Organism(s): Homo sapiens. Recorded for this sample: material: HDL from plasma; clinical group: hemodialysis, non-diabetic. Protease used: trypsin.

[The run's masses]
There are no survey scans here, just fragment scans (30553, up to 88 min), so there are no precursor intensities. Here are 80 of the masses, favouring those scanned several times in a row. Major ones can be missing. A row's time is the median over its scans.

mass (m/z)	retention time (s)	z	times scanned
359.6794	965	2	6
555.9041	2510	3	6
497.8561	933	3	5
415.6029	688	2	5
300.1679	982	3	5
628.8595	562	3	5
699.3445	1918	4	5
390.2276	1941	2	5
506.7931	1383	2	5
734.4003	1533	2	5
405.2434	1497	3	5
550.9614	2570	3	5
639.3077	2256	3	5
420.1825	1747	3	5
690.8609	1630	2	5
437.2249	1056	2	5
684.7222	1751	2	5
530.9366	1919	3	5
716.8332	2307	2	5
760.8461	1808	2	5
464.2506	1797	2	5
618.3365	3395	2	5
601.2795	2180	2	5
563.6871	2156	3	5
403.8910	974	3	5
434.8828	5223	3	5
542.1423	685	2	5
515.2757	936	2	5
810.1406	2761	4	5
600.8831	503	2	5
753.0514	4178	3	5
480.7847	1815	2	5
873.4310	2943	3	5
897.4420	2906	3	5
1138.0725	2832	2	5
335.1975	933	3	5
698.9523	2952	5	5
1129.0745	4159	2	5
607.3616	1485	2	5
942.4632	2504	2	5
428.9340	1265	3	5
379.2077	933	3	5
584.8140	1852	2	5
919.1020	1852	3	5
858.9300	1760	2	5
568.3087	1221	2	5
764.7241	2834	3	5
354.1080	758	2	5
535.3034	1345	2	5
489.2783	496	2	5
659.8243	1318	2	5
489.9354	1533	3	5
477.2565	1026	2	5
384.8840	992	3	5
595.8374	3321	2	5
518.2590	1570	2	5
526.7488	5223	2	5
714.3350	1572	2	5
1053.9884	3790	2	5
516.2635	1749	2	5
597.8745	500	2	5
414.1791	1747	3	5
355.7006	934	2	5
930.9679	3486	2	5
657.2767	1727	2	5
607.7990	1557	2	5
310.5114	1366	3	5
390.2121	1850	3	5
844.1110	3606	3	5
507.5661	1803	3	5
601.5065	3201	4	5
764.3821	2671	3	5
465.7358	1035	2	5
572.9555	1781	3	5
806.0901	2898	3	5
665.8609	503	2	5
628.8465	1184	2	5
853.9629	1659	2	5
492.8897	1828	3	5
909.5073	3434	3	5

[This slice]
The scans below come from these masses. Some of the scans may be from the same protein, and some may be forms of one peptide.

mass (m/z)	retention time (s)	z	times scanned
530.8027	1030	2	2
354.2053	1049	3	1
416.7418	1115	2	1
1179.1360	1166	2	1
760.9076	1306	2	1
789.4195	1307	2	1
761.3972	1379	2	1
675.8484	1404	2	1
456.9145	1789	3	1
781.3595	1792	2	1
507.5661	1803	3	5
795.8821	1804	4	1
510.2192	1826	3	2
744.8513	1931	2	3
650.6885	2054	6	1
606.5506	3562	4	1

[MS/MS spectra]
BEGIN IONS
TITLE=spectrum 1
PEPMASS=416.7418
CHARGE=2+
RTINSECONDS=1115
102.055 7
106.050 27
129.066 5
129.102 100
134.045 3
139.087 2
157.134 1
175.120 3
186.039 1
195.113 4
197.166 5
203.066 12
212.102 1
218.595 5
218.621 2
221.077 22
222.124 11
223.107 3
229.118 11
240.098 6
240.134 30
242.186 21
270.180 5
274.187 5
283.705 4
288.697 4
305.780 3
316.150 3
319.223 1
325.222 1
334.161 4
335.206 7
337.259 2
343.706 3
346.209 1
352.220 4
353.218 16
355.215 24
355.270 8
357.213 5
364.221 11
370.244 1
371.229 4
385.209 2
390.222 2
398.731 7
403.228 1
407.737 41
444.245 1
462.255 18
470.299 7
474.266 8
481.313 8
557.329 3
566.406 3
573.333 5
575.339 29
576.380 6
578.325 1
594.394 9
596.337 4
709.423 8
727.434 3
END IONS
Top candidate: EKLKIDS
P(correct): 99%
Close rivals: nothing close
From: Apolipoprotein C-I (APOC1, P02654) (or a close relative)
Fragment assignments:
| m/z | ion |
|---|---|
| 407.737 | precursor-H2O²⁺ |
| 240.134 | b2-H2O |
| 575.339 | y5 |
| 106.050 | y1 |
| 355.215 | b6-H2O²⁺ |
| 221.077 | y2 |
| 242.186 | internal KL |
| 462.255 | y4 |
| 353.218 | b3-H2O |
| 203.066 | y2-H2O |
| 229.118 | internal ID |
| 364.221 | b6²⁺ |
| 594.394 | b5-H2O |
| 709.423 | b6-H2O |
| 355.270 | internal LKI |
| 481.313 | b4-H2O |
| 470.299 | internal LKID |
| 102.055 | a1 |
| 357.213 | internal KID |
| 334.161 | y3 |
| 352.220 | y6²⁺ |
| 371.229 | b3 |
| 557.329 | y5-H2O |
| 727.434 | b6 |
| 343.706 | y6-NH3²⁺ |
| 316.150 | y3-H2O |
| 444.245 | y4-H2O |

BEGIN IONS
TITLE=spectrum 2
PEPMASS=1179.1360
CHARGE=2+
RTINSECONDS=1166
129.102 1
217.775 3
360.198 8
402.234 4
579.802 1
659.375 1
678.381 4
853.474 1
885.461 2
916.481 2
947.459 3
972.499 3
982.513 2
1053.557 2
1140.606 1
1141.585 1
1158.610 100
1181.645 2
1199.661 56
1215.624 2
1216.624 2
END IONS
Top candidate: KLISPESTVMLLEAQAATGGIID
P(correct): 45%
Close rivals: nothing close
From: Desmoplakin (DSP, P15924), if the peptide is right
Fragment assignments:
| m/z | ion |
|---|---|
| 1158.610 | y12 |
| 1199.661 | b11 |
| 1181.645 | b11-H2O |
| 916.481 | y10 |
| 1141.585 | y12-NH3 |
| 1140.606 | y12-H2O |

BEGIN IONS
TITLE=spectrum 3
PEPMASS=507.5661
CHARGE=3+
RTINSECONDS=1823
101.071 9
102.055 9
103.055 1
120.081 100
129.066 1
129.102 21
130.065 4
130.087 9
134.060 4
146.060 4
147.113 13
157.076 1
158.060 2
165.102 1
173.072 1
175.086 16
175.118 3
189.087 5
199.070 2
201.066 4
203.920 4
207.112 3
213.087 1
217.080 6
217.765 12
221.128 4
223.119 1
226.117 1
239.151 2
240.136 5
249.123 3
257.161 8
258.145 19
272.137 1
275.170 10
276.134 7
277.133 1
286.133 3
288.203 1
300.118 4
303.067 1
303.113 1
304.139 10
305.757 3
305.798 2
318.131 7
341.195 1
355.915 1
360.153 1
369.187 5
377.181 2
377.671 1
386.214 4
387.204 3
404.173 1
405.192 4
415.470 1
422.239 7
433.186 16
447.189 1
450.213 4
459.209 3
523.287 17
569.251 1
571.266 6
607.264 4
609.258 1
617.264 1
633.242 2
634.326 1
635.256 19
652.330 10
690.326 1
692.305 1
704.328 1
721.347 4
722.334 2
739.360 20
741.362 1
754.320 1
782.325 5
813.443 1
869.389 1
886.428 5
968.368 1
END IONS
Top candidate: MREW[+31.9898]FSETFQK
P(correct): 50%
Close rivals: M[+31.9898]REWFSETFQK, probability 30%
The peaks do not settle the modification site.
From: Apolipoprotein C-I (APOC1, P02654)
Fragment assignments under the best match:
| m/z | ion |
|---|---|
| 120.081 | imm F |
| 129.102 | y1-H2O |
| 739.360 | y6 |
| 635.256 | b4 |
| 258.145 | y2-NH3 |
| 523.287 | y4 |
| 147.113 | y1 |
| 275.170 | y2 |
| 652.330 | y5 |
| 101.071 | imm Q |
| 102.055 | imm E |
| 130.087 | y1-NH3 |
| 257.161 | y2-H2O |
| 276.134 | internal FQ |
| 422.239 | y3 |
| 318.131 | b4²⁺ |
| 217.080 | internal SE |
| 886.428 | y7 |
| 189.087 | internal SE-CO |
| 782.325 | b5 |
| 721.347 | y6-H2O |
| 221.128 | internal TF-CO |
| 607.264 | a4 |
| 249.123 | internal TF |
| 199.070 | internal SE-H2O |
| 722.334 | y6-NH3 |
| 377.181 | internal TFQ |
| 634.326 | y5-H2O |
| 869.389 | y7-NH3 |
| 617.264 | y9²⁺ |

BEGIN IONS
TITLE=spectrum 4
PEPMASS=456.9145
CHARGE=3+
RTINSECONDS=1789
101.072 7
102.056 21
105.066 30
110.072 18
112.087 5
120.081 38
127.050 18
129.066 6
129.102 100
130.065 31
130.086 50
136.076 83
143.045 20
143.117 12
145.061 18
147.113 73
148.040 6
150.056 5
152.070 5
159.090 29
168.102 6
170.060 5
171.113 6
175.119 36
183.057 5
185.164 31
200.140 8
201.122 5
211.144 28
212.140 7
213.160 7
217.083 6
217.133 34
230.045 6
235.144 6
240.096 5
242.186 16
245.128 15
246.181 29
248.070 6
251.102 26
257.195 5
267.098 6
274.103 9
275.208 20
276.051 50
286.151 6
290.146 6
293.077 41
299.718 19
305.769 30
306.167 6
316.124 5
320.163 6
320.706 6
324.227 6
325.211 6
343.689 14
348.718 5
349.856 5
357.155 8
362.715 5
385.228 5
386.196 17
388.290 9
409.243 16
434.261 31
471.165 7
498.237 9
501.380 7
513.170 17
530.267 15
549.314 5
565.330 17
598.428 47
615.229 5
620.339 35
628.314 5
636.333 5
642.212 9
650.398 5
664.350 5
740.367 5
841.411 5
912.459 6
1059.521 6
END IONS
Top candidate: LVPFATELH[+57.0215]ER
P(correct): 35%
Close rivals: nothing close
From: Apolipoprotein A-IV (APOA4, P06727), if the peptide is right
Fragment assignments:
| m/z | ion |
|---|---|
| 120.081 | imm F |
| 175.119 | y1 |
| 185.164 | a2 |
| 102.056 | imm E |
| 110.072 | imm H |
| 386.196 | y9³⁺ |
| 530.267 | y8²⁺ |
| 498.237 | y3 |
| 213.160 | b2 |
| 286.151 | y2-H2O |
| 306.167 | y4²⁺ |
| 912.459 | y7 |
| 1059.521 | y8 |
| 740.367 | y5 |
| 628.314 | y10²⁺ |
| 841.411 | y6 |
| 112.087 | imm R-NH3 |

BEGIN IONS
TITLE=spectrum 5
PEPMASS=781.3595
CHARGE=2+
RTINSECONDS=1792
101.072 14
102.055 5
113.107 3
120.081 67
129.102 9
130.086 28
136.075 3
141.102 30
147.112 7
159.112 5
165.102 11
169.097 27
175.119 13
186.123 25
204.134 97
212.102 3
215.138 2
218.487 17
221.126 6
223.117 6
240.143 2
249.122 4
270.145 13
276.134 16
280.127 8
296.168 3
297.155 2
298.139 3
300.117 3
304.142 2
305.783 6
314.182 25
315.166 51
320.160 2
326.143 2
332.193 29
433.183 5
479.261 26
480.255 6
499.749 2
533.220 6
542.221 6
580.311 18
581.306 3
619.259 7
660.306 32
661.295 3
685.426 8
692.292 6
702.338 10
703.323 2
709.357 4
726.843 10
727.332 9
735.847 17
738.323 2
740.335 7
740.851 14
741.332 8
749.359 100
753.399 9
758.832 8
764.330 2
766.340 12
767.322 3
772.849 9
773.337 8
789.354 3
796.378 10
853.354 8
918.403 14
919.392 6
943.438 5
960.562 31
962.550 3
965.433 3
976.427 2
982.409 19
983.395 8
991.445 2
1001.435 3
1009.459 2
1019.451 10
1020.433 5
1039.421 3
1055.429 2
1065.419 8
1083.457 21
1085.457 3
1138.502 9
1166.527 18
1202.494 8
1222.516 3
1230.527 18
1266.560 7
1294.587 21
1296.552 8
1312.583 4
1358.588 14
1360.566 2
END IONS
Top candidate: no reliable match

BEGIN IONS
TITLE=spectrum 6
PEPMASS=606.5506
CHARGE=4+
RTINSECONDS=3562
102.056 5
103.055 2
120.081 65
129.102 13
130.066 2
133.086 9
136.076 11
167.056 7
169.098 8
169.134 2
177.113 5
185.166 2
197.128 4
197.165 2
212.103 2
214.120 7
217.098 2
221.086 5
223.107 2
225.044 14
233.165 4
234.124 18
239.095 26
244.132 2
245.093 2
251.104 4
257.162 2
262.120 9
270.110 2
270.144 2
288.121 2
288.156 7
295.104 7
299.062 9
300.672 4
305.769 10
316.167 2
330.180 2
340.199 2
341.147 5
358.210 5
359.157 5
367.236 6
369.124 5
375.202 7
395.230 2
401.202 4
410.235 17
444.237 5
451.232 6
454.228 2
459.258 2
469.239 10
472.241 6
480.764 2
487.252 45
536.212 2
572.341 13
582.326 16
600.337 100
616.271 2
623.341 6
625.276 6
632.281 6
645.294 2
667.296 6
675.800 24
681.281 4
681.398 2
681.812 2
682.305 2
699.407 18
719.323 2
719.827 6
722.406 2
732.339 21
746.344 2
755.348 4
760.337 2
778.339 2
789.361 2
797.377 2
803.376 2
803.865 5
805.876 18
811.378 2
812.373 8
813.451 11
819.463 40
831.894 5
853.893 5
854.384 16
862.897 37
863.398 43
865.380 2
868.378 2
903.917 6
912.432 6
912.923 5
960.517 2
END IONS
Top candidate: no reliable match

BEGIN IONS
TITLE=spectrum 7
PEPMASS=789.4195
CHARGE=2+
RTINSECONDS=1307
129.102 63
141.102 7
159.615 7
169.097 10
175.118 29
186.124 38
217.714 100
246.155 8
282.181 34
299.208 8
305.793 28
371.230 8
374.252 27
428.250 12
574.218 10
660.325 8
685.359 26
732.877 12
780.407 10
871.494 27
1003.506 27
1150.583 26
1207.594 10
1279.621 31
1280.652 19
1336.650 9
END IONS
Top candidate: LK[+57.0215]EFGNTLEDKAR
P(correct): 65%
Close rivals: [+57.0215]-LKEFGNTLEDKAR, probability 5%
The peaks do not settle the modification site.
From: Apolipoprotein C-I (APOC1, P02654), if the peptide is right
Fragment assignments under the best match:
| m/z | ion |
|---|---|
| 282.181 | b2-NH3 |
| 1279.621 | y11 |
| 175.118 | y1 |
| 1003.506 | y9 |
| 374.252 | y3 |
| 1150.583 | y10 |
| 428.250 | b3 |
| 732.877 | y12²⁺ |
| 780.407 | precursor-H2O²⁺ |
| 246.155 | y2 |
| 299.208 | b2 |

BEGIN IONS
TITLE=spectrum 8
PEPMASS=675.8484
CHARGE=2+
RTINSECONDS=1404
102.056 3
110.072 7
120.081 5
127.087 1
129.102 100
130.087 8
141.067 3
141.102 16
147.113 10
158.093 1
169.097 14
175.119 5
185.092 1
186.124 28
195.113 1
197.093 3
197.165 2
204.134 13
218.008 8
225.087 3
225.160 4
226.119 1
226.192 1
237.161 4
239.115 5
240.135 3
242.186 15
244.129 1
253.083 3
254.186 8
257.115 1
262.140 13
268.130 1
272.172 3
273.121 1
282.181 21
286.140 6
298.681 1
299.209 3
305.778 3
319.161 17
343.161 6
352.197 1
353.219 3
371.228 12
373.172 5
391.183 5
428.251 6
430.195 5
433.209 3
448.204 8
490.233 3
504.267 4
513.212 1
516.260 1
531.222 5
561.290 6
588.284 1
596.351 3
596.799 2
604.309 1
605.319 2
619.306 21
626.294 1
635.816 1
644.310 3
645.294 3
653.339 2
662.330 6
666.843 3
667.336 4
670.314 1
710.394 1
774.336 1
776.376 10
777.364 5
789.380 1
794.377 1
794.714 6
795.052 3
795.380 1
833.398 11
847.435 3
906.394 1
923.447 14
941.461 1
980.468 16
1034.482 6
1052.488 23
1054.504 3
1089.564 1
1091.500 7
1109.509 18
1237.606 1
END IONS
Top candidate: LKEFGNTLE[+57.0215]DK
P(correct): 55%
Close rivals: nothing close
From: Apolipoprotein C-I (APOC1, P02654), if the peptide is right
Fragment assignments:
| m/z | ion |
|---|---|
| 129.102 | y1-H2O |
| 619.306 | y10²⁺ |
| 1109.509 | y9 |
| 980.468 | y8 |
| 242.186 | b2 |
| 262.140 | y2 |
| 371.228 | b3 |
| 833.398 | y7 |
| 776.376 | y6 |
| 147.113 | y1 |
| 448.204 | y3 |
| 130.087 | y1-NH3 |
| 1091.500 | y9-H2O |
| 662.330 | y5 |
| 561.290 | y4 |
| 430.195 | y3-H2O |
| 120.081 | imm F |
| 667.336 | precursor-NH3²⁺ |
| 225.160 | b2-NH3 |
| 102.056 | imm E |
| 353.219 | b3-H2O |
| 666.843 | precursor-H2O²⁺ |
| 244.129 | y2-H2O |
| 1237.606 | y10 |
| 273.121 | internal GNT |
| 1089.564 | b9 |

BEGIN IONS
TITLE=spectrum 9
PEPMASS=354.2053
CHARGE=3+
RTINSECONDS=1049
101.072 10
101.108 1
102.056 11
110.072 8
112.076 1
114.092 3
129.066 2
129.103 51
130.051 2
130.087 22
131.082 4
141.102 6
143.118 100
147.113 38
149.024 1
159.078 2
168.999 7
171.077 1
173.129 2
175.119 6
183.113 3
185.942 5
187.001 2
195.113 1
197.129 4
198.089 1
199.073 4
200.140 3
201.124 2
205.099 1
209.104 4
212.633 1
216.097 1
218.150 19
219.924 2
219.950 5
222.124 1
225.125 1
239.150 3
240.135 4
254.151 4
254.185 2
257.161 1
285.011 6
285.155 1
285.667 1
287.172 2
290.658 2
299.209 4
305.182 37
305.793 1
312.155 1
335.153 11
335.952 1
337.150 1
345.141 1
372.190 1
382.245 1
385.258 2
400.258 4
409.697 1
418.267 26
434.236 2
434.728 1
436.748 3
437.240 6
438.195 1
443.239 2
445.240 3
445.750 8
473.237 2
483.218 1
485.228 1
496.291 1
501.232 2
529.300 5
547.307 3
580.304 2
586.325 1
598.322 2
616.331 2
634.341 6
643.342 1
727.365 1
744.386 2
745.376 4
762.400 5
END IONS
Top candidate: [+57.0215]-IKQSELSAK
P(correct): 85%
Close rivals: nothing close
From: Apolipoprotein C-I (APOC1, P02654)
Fragment assignments:
| m/z | ion |
|---|---|
| 143.118 | a1 |
| 129.103 | y1-H2O |
| 147.113 | y1 |
| 305.182 | y3 |
| 418.267 | y4 |
| 130.087 | y1-NH3 |
| 218.150 | y2 |
| 102.056 | imm E |
| 101.072 | imm Q |
| 445.750 | y8²⁺ |
| 634.341 | y6 |
| 141.102 | b2-H2O²⁺ |
| 437.240 | y8-NH3²⁺ |
| 762.400 | y7 |
| 529.300 | y5-H2O |
| 299.209 | b2 |
| 745.376 | y7-NH3 |
| 131.082 | internal SA-CO |
| 400.258 | y4-H2O |
| 547.307 | y5 |
| 200.140 | y2-H2O |
| 436.748 | y8-H2O²⁺ |
| 744.386 | y7-H2O |
| 473.237 | internal KQSE |
| 616.331 | y6-H2O |
| 201.124 | y2-NH3 |
| 159.078 | internal SA |
| 287.172 | y3-H2O |
| 257.161 | internal KQ |
| 216.097 | internal QS |
| 101.108 | imm K |
| 345.141 | internal QSE |
| 198.089 | internal QS-H2O |
| 643.342 | b5 |
| 496.291 | b4-H2O |

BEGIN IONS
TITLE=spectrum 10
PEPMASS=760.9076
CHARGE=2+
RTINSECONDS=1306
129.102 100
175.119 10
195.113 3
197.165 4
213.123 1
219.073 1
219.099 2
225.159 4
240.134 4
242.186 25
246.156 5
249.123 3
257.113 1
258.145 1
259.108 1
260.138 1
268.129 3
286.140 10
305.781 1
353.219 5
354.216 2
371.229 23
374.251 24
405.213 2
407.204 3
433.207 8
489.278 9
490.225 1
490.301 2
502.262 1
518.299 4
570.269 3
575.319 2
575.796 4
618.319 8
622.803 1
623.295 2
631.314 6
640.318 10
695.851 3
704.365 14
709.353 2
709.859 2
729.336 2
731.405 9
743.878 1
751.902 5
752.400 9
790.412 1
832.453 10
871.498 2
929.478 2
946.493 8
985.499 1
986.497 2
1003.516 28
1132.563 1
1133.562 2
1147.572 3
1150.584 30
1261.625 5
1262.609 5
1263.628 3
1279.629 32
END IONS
Top candidate: LKEFGNTLEDKAR
P(correct): 99%
Close rivals: nothing close
From: Apolipoprotein C-I (APOC1, P02654)
Fragment assignments:
| m/z | ion |
|---|---|
| 1279.629 | y11 |
| 1150.584 | y10 |
| 1003.516 | y9 |
| 242.186 | b2 |
| 374.251 | y3 |
| 371.229 | b3 |
| 704.365 | y12²⁺ |
| 175.119 | y1 |
| 832.453 | y7 |
| 640.318 | y11²⁺ |
| 752.400 | precursor-NH3²⁺ |
| 731.405 | y6 |
| 489.278 | y4 |
| 946.493 | y8 |
| 618.319 | y5 |
| 631.314 | y11-H2O²⁺ |
| 353.219 | b3-H2O |
| 246.156 | y2 |
| 1261.625 | y11-H2O |
| 751.902 | precursor-H2O²⁺ |
| 1262.609 | y11-NH3 |
| 575.796 | y10²⁺ |
| 240.134 | internal KE-H2O |
| 518.299 | b4 |
| 225.159 | b2-NH3 |
| 1147.572 | b10 |
| 695.851 | y12-NH3²⁺ |
| 1133.562 | y10-NH3 |
| 490.301 | a4 |
| 986.497 | y9-NH3 |
| 405.213 | internal KEF |
| 575.319 | b5 |
| 929.478 | y8-NH3 |
| 502.262 | y9²⁺ |
| 258.145 | internal KE |
| 985.499 | y9-H2O |
| 790.412 | b7 |

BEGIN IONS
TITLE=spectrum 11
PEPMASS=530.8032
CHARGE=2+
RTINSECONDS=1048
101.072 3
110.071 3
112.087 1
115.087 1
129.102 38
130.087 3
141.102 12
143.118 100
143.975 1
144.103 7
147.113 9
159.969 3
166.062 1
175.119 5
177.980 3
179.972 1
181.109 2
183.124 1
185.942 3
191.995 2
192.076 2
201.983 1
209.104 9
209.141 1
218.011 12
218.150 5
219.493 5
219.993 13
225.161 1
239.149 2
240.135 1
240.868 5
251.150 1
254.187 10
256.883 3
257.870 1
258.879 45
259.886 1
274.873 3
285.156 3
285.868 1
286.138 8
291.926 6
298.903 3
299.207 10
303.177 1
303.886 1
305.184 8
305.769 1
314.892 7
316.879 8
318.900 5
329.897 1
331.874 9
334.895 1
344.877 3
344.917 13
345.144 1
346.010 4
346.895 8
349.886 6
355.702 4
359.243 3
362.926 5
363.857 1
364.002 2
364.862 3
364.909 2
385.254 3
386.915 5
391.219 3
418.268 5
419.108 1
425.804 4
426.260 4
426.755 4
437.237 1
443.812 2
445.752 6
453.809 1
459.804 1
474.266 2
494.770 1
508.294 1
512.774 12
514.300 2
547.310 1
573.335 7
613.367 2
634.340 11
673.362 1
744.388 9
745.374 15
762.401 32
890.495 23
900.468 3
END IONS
The same neutral mass as scan 9, in a different charge state and at about the same time. Recurring here: scan 9's y1, y2, y3, y4, y5, y6, y7 and y8²⁺.
Top candidate: [+57.0215]-IKQSELSAK
P(correct): 75%
Close rivals: nothing close
From: Apolipoprotein C-I (APOC1, P02654), if the peptide is right
Fragment assignments:
| m/z | ion |
|---|---|
| 143.118 | a1 |
| 129.102 | y1-H2O |
| 762.401 | y7 |
| 890.495 | y8 |
| 745.374 | y7-NH3 |
| 634.340 | y6 |
| 299.207 | b2 |
| 147.113 | y1 |
| 744.388 | y7-H2O |
| 305.184 | y3 |
| 445.752 | y8²⁺ |
| 418.268 | y4 |
| 218.150 | y2 |
| 130.087 | y1-NH3 |
| 101.072 | imm Q |
| 514.300 | b4 |
| 437.237 | y8-NH3²⁺ |
| 345.144 | internal QSE |
| 547.310 | y5 |

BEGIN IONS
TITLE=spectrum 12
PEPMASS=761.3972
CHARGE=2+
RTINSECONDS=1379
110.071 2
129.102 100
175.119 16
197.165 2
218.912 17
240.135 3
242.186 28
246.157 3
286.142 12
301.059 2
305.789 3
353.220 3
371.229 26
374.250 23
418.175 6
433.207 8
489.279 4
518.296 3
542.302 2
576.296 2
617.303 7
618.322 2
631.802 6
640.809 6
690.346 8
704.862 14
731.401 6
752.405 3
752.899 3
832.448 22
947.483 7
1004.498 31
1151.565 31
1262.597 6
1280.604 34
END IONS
Relative to scan 10, the neutral mass is about 0.98 Da heavier. The peaks in common include that scan's b4, y1, y2, y3, y4, y5, y6 and y7. Shifted by that mass, divided by the ion's charge: scan 10's y8 to 947.483, y9 to 1004.498, y10 to 1151.565, y10²⁺ to 576.296, y11 to 1280.604.
Top candidate: LKEFGN[+0.9840]TLEDKAR
P(correct): 99%
Close rivals: nothing close
From: Apolipoprotein C-I (APOC1, P02654)
Fragment assignments:
| m/z | ion |
|---|---|
| 1280.604 | y11 |
| 1004.498 | y9 |
| 1151.565 | y10 |
| 242.186 | b2 |
| 371.229 | b3 |
| 374.250 | y3 |
| 832.448 | y7 |
| 175.119 | y1 |
| 704.862 | y12²⁺ |
| 690.346 | b6 |
| 947.483 | y8 |
| 1262.597 | y11-H2O |
| 640.809 | y11²⁺ |
| 631.802 | y11-H2O²⁺ |
| 731.401 | y6 |
| 489.279 | y4 |
| 353.220 | b3-H2O |
| 752.899 | precursor-NH3²⁺ |
| 752.405 | precursor-H2O²⁺ |
| 246.157 | y2 |
| 518.296 | b4 |
| 618.322 | y5 |
| 576.296 | y10²⁺ |

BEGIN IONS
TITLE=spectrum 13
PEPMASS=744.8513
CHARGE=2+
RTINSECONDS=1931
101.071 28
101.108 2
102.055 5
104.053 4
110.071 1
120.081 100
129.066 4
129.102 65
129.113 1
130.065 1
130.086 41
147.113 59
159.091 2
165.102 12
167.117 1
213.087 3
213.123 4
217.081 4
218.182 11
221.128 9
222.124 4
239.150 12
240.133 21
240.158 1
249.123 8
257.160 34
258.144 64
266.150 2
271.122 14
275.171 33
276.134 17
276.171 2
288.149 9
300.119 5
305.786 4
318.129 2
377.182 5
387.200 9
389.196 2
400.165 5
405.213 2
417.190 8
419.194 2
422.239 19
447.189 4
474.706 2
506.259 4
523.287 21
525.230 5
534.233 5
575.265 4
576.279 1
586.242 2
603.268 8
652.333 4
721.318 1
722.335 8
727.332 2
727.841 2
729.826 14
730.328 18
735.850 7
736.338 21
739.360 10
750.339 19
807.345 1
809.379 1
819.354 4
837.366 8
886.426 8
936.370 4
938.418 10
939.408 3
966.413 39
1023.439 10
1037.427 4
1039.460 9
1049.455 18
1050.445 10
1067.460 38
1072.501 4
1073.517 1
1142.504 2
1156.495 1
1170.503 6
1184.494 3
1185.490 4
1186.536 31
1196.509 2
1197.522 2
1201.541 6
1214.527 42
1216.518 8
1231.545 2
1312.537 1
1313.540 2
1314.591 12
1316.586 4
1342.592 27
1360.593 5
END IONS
Top candidate: MREWFSETFQK
P(correct): 99%
Close rivals: nothing close
From: Apolipoprotein C-I (APOC1, P02654)
Fragment assignments:
| m/z | ion |
|---|---|
| 120.081 | imm F |
| 129.102 | y1-H2O |
| 258.144 | y2-NH3 |
| 147.113 | y1 |
| 1214.527 | b9 |
| 130.086 | y1-NH3 |
| 966.413 | b7 |
| 1067.460 | b8 |
| 257.160 | y2-H2O |
| 275.171 | y2 |
| 1186.536 | a9 |
| 101.071 | imm Q |
| 1342.592 | b10 |
| 523.287 | y4 |
| 736.338 | precursor-NH3²⁺ |
| 422.239 | y3 |
| 750.339 | b5 |
| 1049.455 | b8-H2O |
| 276.134 | internal FQ |
| 271.122 | b2-NH3 |
| 1314.591 | a10 |
| 938.418 | a7 |
| 739.360 | y6 |
| 221.128 | internal TF-CO |
| 1039.460 | a8 |
| 288.149 | b2 |
| 603.268 | b4 |
| 417.190 | b3 |
| 249.123 | internal TF |
| 722.335 | y6-NH3 |
| 837.366 | b6 |
| 886.426 | y7 |
| 735.850 | precursor-H2O²⁺ |
| 1201.541 | y9 |
| 534.233 | b8²⁺ |
| 525.230 | b8-H2O²⁺ |
| 300.119 | internal SET-H2O |
| 400.165 | b3-NH3 |
| 102.055 | imm E |
| 377.182 | internal TFQ |
| 104.053 | imm M |
| 1072.501 | y8 |
| 506.259 | y4-NH3 |
| 217.081 | internal SE |
| 652.333 | y5 |
| 819.354 | b6-H2O |
| 159.091 | imm W |
| 1197.522 | b9-H2O iso1 |
| 318.129 | internal SET |
| 405.213 | y3-NH3 |
| 389.196 | a3 |
| 1196.509 | b9-H2O |
| 586.242 | b4-NH3 |
| 474.706 | b7-H2O²⁺ |
| 101.108 | imm K |
| 809.379 | a6 |
| 129.113 | imm R |

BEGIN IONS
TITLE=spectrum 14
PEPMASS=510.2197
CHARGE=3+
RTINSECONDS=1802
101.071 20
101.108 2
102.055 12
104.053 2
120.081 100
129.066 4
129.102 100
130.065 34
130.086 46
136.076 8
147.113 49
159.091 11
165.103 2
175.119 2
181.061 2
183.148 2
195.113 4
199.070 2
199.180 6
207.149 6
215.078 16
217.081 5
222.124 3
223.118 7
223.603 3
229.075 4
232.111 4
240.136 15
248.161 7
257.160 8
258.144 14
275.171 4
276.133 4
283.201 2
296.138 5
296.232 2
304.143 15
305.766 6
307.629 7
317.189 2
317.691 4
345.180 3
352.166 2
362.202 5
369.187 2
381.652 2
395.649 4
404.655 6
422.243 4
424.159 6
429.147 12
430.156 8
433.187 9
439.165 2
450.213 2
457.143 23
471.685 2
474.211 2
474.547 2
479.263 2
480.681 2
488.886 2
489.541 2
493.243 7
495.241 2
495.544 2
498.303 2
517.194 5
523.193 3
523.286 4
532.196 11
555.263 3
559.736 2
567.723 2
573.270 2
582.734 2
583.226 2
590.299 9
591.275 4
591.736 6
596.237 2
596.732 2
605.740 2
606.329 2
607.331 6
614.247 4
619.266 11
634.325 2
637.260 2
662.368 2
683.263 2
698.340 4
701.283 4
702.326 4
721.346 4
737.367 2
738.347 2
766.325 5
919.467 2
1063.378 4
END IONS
Compared with scan 13, the neutral mass is about 39.95 Da heavier. Shared peaks include that scan's y1, y2, y3 and y4. Shifted by that mass: that scan's b3 to 457.143.
Top candidate: M[+15.9949]REWFSETFQK + an aluminium ion in place of three protons (+23.958 Da) (site open)
P(correct): 90%
Close rivals: nothing close
From: Apolipoprotein C-I (APOC1, P02654)
Fragment assignments:
| m/z | ion |
|---|---|
| 120.081 | imm F |
| 129.102 | y1-H2O |
| 147.113 | y1 |
| 130.086 | y1-NH3 |
| 457.143 | b3 |
| 101.071 | imm Q |
| 304.143 | b2 |
| 258.144 | y2-NH3 |
| 429.147 | a3 |
| 102.055 | imm E |
| 159.091 | imm W |
| 430.156 | b6-H2O²⁺ |
| 257.160 | y2-H2O |
| 395.649 | b5²⁺ |
| 229.075 | b3²⁺ |
| 523.286 | y4 |
| 721.346 | y6-H2O |
| 422.243 | y3 |
| 275.171 | y2 |
| 439.165 | b6²⁺ |
| 101.108 | imm K |
| 104.053 | imm M |
| 683.263 | b10-NH3²⁺ |
| 488.886 | precursor-CH4SO³⁺ |
| 634.325 | y5-H2O |

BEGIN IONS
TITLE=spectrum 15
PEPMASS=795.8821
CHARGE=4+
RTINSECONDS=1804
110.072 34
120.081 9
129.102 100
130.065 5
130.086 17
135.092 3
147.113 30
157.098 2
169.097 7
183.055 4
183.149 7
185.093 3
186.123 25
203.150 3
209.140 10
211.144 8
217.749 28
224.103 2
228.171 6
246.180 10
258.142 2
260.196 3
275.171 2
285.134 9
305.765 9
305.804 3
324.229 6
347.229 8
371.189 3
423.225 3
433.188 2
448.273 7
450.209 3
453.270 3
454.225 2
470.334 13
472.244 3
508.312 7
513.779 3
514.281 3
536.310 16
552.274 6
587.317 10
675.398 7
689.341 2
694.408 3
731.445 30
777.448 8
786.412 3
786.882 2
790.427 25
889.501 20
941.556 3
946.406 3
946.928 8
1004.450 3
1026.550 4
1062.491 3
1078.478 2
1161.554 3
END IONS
Top candidate: GKW[+31.9898]ERPFEVKDTEEEDFHVDQVTTVK
P(correct): 85%
Close rivals: nothing close
From: Alpha-1-antitrypsin (SERPINA1, P01009)
Fragment assignments:
| m/z | ion |
|---|---|
| 129.102 | y1-H2O |
| 110.072 | imm H |
| 147.113 | y1 |
| 186.123 | b2 |
| 790.427 | y7 |
| 889.501 | y8 |
| 130.086 | y1-NH3 |
| 587.317 | y10²⁺ |
| 246.180 | y2 |
| 285.134 | internal FH |
| 120.081 | imm F |
| 347.229 | y3 |
| 946.928 | b15²⁺ |
| 169.097 | b2-NH3 |
| 448.273 | y4 |
| 675.398 | y6 |
| 228.171 | y2-H2O |
| 1026.550 | y9 |
| 514.281 | y9²⁺ iso1 |
| 1161.554 | b9 |
| 513.779 | y9²⁺ |
| 1062.491 | b8 |
| 1004.450 | b16²⁺ |
| 689.341 | b5 |

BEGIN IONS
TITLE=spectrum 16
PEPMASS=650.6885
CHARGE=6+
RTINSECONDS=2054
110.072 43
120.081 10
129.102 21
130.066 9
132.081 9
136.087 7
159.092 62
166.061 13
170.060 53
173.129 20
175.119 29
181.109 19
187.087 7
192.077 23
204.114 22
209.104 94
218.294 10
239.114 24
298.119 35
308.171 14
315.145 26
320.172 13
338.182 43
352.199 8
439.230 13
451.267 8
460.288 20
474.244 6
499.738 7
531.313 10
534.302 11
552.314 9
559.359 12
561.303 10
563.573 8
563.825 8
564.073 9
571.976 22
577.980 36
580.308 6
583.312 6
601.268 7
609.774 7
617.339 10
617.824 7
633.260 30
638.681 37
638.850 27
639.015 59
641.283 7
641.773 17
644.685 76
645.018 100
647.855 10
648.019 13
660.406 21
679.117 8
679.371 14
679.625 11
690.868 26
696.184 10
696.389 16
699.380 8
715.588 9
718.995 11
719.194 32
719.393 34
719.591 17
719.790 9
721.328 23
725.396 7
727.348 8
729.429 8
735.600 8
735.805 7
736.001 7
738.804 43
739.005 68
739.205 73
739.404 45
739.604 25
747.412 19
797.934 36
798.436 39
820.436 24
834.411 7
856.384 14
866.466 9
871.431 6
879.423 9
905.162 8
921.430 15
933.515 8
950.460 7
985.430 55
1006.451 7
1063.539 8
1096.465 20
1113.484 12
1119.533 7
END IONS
Top candidate: unknown
Seems to contain ions of: WQEEM[+15.9949]ELYR, 2+, precursor 650.29. Ions: y1 175.119, b2 315.145, y2 338.182, y3 451.267, y4 580.308, y5 727.348, y6 856.384, y7 985.430, y8 1113.484

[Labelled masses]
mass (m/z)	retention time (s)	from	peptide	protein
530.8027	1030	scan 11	[+57.0215]-IKQSELSAK (uncertain)	APOC1, if the peptide is right
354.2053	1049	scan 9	[+57.0215]-IKQSELSAK	APOC1
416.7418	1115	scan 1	EKLKIDS	APOC1 (or a close relative)
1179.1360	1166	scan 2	KLISPESTVMLLEAQAATGGIID (only a guess)	DSP, if the peptide is right
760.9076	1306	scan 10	LKEFGNTLEDKAR	APOC1
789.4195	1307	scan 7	LK[+57.0215]EFGNTLEDKAR (uncertain)	APOC1, if the peptide is right
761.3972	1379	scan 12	LKEFGN[+0.9840]TLEDKAR	APOC1
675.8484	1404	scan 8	LKEFGNTLE[+57.0215]DK (uncertain)	APOC1, if the peptide is right
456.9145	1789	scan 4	LVPFATELH[+57.0215]ER (only a guess)	APOA4, if the peptide is right
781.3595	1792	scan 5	not assigned	-
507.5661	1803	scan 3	MREW[+31.9898]FSETFQK (site uncertain)	APOC1
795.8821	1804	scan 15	GKW[+31.9898]ERPFEVKDTEEEDFHVDQVTTVK	SERPINA1
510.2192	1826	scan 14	M[+15.9949]REWFSETFQK plus an aluminium ion in place of three protons (+23.958 Da), site not determined	APOC1
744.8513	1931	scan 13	MREWFSETFQK	APOC1
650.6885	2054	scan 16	not assigned	-
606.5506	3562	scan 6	not assigned	-

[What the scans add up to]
- Scans 1, 3, 9, 10, 12, 13 and 14: 4 peptides of Apolipoprotein C-I (APOC1, P02654). These scans cover residues 37-49, 55-74 and 77-83 of its 83 residues. 1 of the peptides could also come from a close relative. Scans 7, 8 and 11 may belong here too.